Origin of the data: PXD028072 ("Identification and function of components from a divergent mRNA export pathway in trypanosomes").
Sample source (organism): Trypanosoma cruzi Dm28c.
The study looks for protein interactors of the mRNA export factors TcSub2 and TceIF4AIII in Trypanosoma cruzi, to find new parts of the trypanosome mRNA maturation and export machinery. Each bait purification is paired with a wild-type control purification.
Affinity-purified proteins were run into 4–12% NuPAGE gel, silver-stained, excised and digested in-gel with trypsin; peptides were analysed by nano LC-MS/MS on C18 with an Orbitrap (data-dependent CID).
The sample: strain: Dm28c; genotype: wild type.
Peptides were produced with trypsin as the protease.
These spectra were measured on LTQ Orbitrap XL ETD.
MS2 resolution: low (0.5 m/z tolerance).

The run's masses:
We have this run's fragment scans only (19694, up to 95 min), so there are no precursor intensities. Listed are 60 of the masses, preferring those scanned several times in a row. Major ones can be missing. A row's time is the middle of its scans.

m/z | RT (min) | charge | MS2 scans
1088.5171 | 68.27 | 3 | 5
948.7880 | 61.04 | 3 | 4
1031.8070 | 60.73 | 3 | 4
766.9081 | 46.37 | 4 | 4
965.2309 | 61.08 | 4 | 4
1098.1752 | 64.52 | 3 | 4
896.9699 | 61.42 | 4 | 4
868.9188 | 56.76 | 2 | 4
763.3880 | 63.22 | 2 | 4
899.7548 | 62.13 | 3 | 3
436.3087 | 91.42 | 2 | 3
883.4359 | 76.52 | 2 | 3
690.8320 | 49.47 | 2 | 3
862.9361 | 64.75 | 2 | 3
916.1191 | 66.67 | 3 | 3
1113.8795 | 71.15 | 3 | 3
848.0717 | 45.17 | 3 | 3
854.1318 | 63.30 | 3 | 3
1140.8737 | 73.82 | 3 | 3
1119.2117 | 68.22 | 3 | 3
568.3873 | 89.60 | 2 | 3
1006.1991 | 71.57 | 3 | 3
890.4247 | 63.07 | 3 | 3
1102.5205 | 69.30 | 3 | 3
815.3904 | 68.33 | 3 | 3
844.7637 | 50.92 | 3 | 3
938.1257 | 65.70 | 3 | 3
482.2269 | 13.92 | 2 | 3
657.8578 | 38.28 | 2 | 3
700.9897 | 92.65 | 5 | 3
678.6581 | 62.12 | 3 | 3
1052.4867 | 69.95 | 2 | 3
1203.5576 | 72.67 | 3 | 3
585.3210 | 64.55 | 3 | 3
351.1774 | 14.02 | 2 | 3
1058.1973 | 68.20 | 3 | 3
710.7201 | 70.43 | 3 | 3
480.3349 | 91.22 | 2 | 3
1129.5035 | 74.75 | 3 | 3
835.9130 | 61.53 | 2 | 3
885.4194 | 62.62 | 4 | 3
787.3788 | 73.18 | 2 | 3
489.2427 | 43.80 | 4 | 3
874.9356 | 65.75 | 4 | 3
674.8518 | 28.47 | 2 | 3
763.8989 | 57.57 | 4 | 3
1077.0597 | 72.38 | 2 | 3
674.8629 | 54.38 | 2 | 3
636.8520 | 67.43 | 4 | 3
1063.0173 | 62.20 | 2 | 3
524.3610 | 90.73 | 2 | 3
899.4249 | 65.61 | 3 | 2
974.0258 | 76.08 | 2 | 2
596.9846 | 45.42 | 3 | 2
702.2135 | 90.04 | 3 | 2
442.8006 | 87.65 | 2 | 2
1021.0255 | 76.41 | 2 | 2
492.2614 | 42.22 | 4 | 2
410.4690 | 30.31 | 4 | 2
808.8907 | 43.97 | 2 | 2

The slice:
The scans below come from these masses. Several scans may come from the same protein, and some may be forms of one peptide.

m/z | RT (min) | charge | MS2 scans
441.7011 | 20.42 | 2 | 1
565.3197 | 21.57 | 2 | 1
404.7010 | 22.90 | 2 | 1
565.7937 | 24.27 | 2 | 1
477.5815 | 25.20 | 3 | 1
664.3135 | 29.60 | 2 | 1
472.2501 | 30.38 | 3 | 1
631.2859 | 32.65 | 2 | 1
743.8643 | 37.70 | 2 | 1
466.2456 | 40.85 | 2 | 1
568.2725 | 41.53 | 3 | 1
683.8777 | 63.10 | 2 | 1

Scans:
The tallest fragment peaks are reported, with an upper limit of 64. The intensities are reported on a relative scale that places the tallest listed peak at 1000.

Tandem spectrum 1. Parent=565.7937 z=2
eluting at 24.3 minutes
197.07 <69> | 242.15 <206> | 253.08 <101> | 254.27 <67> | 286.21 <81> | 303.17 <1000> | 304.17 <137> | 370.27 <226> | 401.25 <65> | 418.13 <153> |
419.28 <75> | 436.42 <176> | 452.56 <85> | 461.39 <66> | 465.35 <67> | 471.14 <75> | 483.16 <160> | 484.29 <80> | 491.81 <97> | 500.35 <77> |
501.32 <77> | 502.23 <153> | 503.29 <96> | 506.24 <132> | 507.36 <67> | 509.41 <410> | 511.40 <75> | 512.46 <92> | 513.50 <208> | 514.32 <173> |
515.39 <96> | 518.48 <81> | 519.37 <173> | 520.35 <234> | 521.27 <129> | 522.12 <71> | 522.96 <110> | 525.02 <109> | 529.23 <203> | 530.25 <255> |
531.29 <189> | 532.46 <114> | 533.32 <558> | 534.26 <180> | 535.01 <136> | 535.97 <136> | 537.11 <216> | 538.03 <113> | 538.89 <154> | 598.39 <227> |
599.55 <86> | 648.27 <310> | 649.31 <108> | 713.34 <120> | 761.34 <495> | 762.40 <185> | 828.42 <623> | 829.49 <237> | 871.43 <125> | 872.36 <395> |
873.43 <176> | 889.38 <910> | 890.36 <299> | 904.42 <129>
Peak labels: b2 242.15; y2-NH3 286.21; y2 303.17; b3 370.27; y3-NH3 401.25; y3 418.13; b4-H2O 465.35; y8-H2O^2 500.35; y8^2 509.41; y4 533.32; y4 iso1 534.26; b5 598.39; b5 iso1 599.55; y5 648.27; y5 iso1 649.31; b6 713.34; y6 761.34; y6 iso1 762.40; b7 828.42; b7 iso1 829.49; y7-H2O 871.43; y7-NH3 872.36; y7-NH3 iso1 873.43; y7 889.38; y7 iso1 890.36
Proposed peptides:
#1 LKQLDDDQR (0.99)

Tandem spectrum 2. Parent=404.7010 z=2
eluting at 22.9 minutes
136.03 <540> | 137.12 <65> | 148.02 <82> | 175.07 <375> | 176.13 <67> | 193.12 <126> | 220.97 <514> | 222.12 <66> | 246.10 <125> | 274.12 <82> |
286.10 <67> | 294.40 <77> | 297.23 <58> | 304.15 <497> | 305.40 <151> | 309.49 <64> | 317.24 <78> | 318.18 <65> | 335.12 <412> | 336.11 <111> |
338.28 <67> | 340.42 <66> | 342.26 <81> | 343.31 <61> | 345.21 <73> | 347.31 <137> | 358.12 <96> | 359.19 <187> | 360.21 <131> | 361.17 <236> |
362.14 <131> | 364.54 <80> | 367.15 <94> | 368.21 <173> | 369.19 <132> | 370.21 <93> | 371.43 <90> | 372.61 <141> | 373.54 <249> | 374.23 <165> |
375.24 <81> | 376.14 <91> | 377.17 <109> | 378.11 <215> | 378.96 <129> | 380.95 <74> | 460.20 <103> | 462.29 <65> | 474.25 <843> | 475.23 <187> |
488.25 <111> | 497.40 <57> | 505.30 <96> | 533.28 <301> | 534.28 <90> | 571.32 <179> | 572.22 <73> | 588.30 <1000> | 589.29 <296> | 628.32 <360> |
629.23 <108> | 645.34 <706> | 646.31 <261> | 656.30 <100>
Peak labels: y1 175.07; a2 193.12; b2 220.97; y2-H2O 286.10; y2 304.15; b3-H2O 317.24; b3 335.12; y4 474.25; y4 iso1 475.23; b5-NH3 488.25; b5 505.30; y5 588.30; y5 iso1 589.29; y6 645.34; y6 iso1 646.31
Proposed peptides:
#1 YGNAVER (0.95)

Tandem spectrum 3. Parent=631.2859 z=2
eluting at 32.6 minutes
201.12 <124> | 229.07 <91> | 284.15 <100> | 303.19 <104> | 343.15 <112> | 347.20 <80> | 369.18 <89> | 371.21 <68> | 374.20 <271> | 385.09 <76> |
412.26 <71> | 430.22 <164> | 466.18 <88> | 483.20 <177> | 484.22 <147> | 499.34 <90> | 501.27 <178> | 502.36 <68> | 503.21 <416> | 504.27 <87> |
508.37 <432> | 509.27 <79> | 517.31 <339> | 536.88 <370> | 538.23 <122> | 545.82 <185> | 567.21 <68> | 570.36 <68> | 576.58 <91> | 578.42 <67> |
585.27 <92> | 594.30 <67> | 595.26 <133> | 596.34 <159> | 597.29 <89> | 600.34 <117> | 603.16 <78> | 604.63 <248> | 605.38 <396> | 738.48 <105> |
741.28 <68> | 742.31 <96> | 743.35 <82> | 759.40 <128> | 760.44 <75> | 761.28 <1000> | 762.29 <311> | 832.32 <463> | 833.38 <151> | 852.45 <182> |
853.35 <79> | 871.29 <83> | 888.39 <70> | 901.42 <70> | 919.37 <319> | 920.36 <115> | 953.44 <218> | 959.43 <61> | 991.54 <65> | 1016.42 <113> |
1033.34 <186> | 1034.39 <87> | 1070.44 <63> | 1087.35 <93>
Peak labels: a2 201.12; b2 229.07; y2 303.19; b3 343.15; y3 374.20; b4-H2O 412.26; b4 430.22; b5-H2O 483.20; b5 501.27; b5 iso1 502.36; y4 503.21; y4 iso1 504.27; y9-H2O^2 508.37; y9^2 517.31; b7-H2O 741.28; b7-NH3 742.31; b7 759.40; b7 iso1 760.44; y6 761.28; y6 iso1 762.29; y7 832.32; y7 iso1 833.38; b8-NH3 871.29; b8 888.39; y8-H2O 901.42; y8 919.37; y8 iso1 920.36; b9 959.43; y9-NH3 1016.42; y9 1033.34; y9 iso1 1034.39; b10-NH3 1070.44; b10 1087.35
Proposed peptides:
#1 DLNSAEEEAQR (0.99)

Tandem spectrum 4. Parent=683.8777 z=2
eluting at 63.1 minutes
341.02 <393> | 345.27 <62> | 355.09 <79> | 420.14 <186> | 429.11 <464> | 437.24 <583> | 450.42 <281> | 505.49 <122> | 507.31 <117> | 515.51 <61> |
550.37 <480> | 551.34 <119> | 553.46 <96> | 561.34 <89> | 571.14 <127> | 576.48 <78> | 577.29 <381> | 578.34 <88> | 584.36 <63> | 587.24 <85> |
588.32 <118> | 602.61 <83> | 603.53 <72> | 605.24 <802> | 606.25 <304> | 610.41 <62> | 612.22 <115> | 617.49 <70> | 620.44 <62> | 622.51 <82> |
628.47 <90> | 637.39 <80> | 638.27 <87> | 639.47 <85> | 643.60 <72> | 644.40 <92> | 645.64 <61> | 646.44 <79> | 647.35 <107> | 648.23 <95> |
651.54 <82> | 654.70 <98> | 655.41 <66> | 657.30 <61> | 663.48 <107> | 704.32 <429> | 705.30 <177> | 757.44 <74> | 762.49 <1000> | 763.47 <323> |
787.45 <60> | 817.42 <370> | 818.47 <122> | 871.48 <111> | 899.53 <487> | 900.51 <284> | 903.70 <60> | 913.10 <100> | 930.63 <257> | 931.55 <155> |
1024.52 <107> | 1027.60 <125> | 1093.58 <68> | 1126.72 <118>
Peak labels: y3 437.24; y7^2 450.42; y4 550.37; y4 iso1 551.34; b5-H2O 587.24; b5 605.24; b5 iso1 606.25; y10^2 628.47; y5-NH3 646.44; y5 663.48; b6 704.32; b6 iso1 705.30; y6 762.49; y6 iso1 763.47; b7 817.42; b7 iso1 818.47; y7 899.53; y7 iso1 900.51; b8 930.63; b8 iso1 931.55; y8 1027.60; b9 1093.58
Proposed peptides:
#1 [Gln->pyro-Glu]-QDLQHVLIYVR (0.99)

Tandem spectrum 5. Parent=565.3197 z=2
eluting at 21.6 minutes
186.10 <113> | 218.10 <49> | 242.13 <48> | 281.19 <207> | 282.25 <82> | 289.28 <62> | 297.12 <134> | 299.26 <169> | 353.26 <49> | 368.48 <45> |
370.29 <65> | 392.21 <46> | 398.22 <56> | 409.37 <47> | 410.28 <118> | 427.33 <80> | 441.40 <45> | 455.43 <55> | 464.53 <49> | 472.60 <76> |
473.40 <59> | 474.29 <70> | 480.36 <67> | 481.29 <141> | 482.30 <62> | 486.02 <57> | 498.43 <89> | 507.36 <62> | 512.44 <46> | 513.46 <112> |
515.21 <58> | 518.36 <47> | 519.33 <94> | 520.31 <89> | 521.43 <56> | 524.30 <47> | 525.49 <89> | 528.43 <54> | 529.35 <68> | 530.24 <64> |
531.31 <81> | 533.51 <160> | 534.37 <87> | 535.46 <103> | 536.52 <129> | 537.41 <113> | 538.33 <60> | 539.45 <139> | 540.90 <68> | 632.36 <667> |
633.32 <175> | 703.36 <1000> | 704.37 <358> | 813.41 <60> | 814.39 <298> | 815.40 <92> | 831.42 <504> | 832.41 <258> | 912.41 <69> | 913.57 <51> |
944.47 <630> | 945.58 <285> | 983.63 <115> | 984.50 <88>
Peak labels: b2 186.10; y2 218.10; b3-H2O 281.19; y3 289.28; b3 299.26; b4-H2O 409.37; b4-NH3 410.28; b4 427.33; y5 474.29; b5-H2O 480.36; b5-NH3 481.29; b5-NH3 iso1 482.30; b5 498.43; y7 632.36; y7 iso1 633.32; y8 703.36; y8 iso1 704.37; y9-NH3 814.39; y9-NH3 iso1 815.40; y9 831.42; y9 iso1 832.41; b10 912.41; b10 iso1 913.57; y10 944.47; y10 iso1 945.58; b11 983.63; b11 iso1 984.50
Proposed peptides:
#1 GKLQAASNAAAK (0.99)

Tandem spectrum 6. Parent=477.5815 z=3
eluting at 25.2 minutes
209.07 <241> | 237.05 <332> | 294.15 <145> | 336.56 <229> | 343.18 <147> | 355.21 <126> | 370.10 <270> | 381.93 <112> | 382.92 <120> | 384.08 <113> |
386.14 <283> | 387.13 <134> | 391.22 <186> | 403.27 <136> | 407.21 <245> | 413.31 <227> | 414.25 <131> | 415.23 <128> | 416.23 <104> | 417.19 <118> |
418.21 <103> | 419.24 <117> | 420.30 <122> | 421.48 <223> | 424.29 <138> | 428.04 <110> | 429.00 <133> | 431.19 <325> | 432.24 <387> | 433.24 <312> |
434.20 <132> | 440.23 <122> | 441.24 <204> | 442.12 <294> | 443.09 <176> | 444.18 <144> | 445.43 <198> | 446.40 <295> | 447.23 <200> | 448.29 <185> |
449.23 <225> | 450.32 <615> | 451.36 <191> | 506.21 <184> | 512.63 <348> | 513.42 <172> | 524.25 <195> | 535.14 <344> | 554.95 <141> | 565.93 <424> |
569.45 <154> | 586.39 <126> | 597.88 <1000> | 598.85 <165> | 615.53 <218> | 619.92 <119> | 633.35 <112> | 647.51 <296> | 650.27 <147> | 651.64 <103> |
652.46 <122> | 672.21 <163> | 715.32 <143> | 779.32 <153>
Peak labels: a2 209.07; b2 237.05; y2 294.15; b7^2 391.22; y3 407.21; y11^3 432.24; b5-H2O 506.21; b9^2 512.63; b5 524.25; b10^2 569.45; y10^2 597.88; y11^2 647.51; y5 650.27; b6 652.46; y6 779.32
Proposed peptides:
#1 HVSSLKEQDIM[Oxidation]K (0.98)

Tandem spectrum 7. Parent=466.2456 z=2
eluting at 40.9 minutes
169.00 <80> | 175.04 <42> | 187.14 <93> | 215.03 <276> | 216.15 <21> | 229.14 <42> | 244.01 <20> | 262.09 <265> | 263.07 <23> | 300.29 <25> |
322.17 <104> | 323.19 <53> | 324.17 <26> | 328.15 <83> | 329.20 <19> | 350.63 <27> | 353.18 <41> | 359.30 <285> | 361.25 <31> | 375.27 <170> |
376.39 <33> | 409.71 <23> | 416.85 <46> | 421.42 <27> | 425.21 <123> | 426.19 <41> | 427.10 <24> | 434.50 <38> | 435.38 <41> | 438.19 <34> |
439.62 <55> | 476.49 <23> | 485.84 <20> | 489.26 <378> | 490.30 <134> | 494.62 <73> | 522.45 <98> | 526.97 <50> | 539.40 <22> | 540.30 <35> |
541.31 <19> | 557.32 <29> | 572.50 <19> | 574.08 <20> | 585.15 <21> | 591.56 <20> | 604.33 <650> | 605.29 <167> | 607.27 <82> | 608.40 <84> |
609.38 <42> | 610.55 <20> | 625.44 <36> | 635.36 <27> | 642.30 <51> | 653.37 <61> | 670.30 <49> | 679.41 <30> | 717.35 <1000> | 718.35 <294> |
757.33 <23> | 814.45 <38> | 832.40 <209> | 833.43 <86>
Peak labels: y1 175.04; a2 187.14; b2 215.03; y2 262.09; b3 328.15; y6^2 359.30; y3 375.27; y3 iso1 376.39; b4-H2O 425.21; b4-H2O iso1 426.19; y4 489.26; y4 iso1 490.30; b5-NH3 540.30; b5 557.32; y5 604.33; y5 iso1 605.29; a6 642.30; b6-NH3 653.37; b6 670.30; y6 717.35; y6 iso1 718.35; b7 757.33; y7-H2O 814.45; y7 832.40; y7 iso1 833.43
Proposed peptides:
#1 VDLDNLSR (0.99)

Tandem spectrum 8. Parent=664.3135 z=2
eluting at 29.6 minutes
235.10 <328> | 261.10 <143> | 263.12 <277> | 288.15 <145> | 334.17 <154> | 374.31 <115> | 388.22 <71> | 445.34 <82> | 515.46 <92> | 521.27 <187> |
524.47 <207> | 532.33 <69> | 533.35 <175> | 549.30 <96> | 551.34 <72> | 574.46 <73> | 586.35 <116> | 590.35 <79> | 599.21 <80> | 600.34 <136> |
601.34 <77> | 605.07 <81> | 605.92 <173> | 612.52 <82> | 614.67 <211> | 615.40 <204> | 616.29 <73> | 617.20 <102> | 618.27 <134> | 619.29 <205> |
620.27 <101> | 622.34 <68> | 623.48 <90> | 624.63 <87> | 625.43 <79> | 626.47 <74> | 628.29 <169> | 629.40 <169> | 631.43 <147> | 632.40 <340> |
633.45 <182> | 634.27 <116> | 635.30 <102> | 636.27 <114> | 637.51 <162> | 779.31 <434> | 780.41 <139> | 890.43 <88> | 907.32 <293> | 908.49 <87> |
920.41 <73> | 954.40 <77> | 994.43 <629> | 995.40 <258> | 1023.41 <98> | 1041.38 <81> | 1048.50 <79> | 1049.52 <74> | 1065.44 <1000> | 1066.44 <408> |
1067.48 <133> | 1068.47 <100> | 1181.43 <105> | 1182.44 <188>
Peak labels: a2 235.10; y2 261.10; b2 263.12; b3 334.17; y3 374.31; y4 521.27; b5-NH3 532.33; y9^2 533.35; b5 549.30; y10^2 614.67; y6 779.31; y6 iso1 780.41; y7 907.32; y7 iso1 908.49; b8 954.40; y8 994.43; y8 iso1 995.40; y9-NH3 1048.50; y9 1065.44; y9 iso1 1066.44; b10 1181.43
Proposed peptides:
#1 VYASQEEM[Oxidation]INK (0.99)

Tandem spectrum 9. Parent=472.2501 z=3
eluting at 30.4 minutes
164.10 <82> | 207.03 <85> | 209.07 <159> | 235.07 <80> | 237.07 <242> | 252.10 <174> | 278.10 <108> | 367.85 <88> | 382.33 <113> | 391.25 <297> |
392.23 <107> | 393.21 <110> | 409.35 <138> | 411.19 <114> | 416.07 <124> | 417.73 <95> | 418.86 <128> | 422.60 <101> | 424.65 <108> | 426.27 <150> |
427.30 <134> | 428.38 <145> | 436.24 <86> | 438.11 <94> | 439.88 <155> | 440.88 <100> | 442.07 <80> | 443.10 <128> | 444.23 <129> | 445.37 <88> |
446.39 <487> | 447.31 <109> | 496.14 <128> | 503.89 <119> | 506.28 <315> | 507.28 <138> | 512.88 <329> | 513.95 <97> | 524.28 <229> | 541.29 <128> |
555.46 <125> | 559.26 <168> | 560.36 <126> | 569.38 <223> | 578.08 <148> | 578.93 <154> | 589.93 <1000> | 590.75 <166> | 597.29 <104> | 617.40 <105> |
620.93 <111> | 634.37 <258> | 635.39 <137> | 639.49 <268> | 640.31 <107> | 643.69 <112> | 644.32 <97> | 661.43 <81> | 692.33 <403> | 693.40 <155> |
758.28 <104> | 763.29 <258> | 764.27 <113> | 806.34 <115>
Against scan 6, the neutral mass is about 15.99 Da lighter. Recurring here: that scan's b2, b5, b9^2 and b10^2. Shifted by that mass, divided by the ion's charge: scan 6's y2 to 278.10, y3 to 391.25, y5 to 634.37, y6 to 763.29, y10^2 to 589.93.
Peak labels: b2 237.07; y2 278.10; y6^2 or b7-H2O^2 382.33; y3 391.25; y3 iso1 392.23; b4-H2O 393.21; b4 411.19; y7^2 446.39; y4 506.28; y4 iso1 507.28; b9^2 512.88; b5 524.28; b10^2 569.38; y10^2 589.93; y5 634.37; y5 iso1 635.39; y11^2 639.49; y6 763.29; y6 iso1 764.27
Proposed peptides:
#1 HVSSLKEQDIMK (0.99)

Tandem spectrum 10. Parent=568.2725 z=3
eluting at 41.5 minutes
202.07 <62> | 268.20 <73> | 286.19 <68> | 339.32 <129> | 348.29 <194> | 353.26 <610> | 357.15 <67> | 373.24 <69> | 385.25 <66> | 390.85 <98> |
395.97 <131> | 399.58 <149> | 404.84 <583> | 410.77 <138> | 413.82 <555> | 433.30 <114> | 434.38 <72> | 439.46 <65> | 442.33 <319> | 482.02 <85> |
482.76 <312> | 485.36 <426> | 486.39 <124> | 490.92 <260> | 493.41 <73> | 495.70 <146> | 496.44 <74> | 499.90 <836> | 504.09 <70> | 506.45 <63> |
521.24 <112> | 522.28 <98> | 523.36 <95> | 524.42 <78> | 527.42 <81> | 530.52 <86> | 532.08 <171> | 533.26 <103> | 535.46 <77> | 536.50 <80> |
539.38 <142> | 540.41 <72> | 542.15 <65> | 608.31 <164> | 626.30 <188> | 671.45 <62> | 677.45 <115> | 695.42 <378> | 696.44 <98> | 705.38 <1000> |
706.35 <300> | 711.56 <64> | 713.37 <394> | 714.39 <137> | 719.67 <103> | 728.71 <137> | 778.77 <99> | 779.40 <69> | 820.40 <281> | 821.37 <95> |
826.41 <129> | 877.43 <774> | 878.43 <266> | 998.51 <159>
Peak labels: b2-H2O 268.20; b2 286.19; y6^2 353.26; b6^2 357.15; b7-H2O^2 404.84; y7^2 410.77; b7^2 413.82; b8-H2O^2 433.30; y8^2 439.46; b8^2 442.33; b9-H2O^2 490.92; y9^2 495.70; b9^2 499.90; y4 521.24; y10^2 or b10-H2O^2 539.38; y5 608.31; b5 626.30; b6-H2O 695.42; b6-H2O iso1 696.44; y6 705.38; y6 iso1 706.35; b6 713.37; b6 iso1 714.39; b13^2 728.71; y7 820.40; y7 iso1 821.37; b7 826.41; y8 877.43; y8 iso1 878.43; b9 998.51
Proposed peptides:
#1 ERPNESLGDPSSWTK (0.99)

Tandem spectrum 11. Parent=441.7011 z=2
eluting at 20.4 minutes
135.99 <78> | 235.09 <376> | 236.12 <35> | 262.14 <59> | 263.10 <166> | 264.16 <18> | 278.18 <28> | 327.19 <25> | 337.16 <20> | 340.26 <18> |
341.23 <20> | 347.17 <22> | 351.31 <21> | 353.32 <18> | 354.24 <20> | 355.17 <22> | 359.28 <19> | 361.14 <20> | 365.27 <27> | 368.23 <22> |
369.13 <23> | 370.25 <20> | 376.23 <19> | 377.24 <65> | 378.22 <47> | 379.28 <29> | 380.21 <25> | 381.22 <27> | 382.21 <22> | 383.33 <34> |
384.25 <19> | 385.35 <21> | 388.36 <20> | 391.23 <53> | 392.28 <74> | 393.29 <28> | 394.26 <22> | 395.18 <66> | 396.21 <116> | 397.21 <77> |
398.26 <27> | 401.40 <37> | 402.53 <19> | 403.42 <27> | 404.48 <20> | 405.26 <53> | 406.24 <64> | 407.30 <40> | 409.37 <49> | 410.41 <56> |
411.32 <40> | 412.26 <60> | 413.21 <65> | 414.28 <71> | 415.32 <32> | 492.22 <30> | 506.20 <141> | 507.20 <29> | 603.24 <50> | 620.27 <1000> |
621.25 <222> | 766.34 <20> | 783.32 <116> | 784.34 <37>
Peak labels: Imm-Y 135.99; a2 235.09; y2 262.14; b2 263.10; b3 377.24; y3 391.23; b4 492.22; y4 506.20; y4 iso1 507.20; y5 620.27; y6 783.32; y6 iso1 784.34
Proposed peptides:
#1 VYNDESR (0.99)

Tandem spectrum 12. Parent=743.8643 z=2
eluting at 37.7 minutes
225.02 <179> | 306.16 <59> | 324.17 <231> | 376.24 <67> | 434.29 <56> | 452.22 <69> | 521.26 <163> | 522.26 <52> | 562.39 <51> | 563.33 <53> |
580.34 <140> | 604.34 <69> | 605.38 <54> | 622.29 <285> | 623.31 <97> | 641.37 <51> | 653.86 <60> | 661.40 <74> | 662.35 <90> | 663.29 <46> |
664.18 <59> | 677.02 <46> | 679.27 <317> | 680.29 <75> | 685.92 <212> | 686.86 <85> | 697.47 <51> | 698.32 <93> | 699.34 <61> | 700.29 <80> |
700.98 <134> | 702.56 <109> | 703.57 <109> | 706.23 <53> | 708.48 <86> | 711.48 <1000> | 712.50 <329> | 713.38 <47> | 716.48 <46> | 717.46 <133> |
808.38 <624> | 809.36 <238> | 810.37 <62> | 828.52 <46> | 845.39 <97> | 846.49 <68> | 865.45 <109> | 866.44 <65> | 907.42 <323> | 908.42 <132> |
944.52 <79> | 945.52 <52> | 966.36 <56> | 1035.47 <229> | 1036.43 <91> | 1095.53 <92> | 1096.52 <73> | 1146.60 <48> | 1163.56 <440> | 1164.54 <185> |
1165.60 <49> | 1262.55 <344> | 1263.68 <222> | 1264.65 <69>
Peak labels: b2 225.02; b3-H2O 306.16; b3 324.17; b4 452.22; y4 521.26; y4 iso1 522.26; b5-H2O 562.39; b5-NH3 563.33; b5 580.34; y5-H2O 604.34; y5 622.29; y5 iso1 623.31; b6-H2O 661.40; b6-NH3 662.35; b6-NH3 iso1 663.29; b6 679.27; b6 iso1 680.29; y11^2 700.29; y6 808.38; y6 iso1 809.36; b7 865.45; b7 iso1 866.44; y7 907.42; y7 iso1 908.42; b8 966.36; y8 1035.47; y9-NH3 1146.60; y9 1163.56; y9 iso1 1164.54; y10 1262.55; y10 iso1 1263.68
Proposed peptides:
#1 SHVQQVWTSVC[Carbamidomethyl]R (0.99)

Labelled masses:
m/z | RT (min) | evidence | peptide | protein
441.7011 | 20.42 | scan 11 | VYNDESR | Putative cytoskeleton associated protein (A0A2V2UYF6)
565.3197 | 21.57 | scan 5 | GKLQAASNAAAK | Putative cytoskeleton associated protein (A0A2V2UYF6)
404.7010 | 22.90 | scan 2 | YGNAVER | Putative cytoskeleton associated protein (A0A2V2UYF6)
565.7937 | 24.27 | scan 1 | LKQLDDDQR | Putative cytoskeleton associated protein (A0A2V2UYF6)
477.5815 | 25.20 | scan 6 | HVSSLKEQDIM[Oxidation]K | Putative cytoskeleton associated protein (A0A2V2UYF6)
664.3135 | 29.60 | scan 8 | VYASQEEM[Oxidation]INK | Putative cytoskeleton associated protein (A0A2V2UYF6)
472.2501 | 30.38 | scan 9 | HVSSLKEQDIMK | Putative cytoskeleton associated protein (A0A2V2UYF6)
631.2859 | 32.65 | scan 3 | DLNSAEEEAQR | Putative cytoskeleton associated protein (A0A2V2UYF6)
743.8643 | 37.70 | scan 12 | SHVQQVWTSVC[Carbamidomethyl]R | Putative cytoskeleton associated protein (A0A2V2UYF6)
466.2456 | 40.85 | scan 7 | VDLDNLSR | Putative cytoskeleton associated protein (A0A2V2UYF6)
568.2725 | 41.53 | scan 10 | ERPNESLGDPSSWTK | Putative cytoskeleton associated protein (A0A2V2UYF6)
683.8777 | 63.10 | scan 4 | [Gln->pyro-Glu]-QDLQHVLIYVR | Putative cytoskeleton associated protein (A0A2V2UYF6)

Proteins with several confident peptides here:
- Scans 1, 2, 3, 4, 5, 6, 7, 8, 9, 10, 11 and 12: 11 peptides of Putative cytoskeleton associated protein (C4B63_76g22, A0A2V2UYF6). These scans cover residues 128-180, 187-209, 239-247, 260-271, 274-280 and 353-363 of its 371 residues.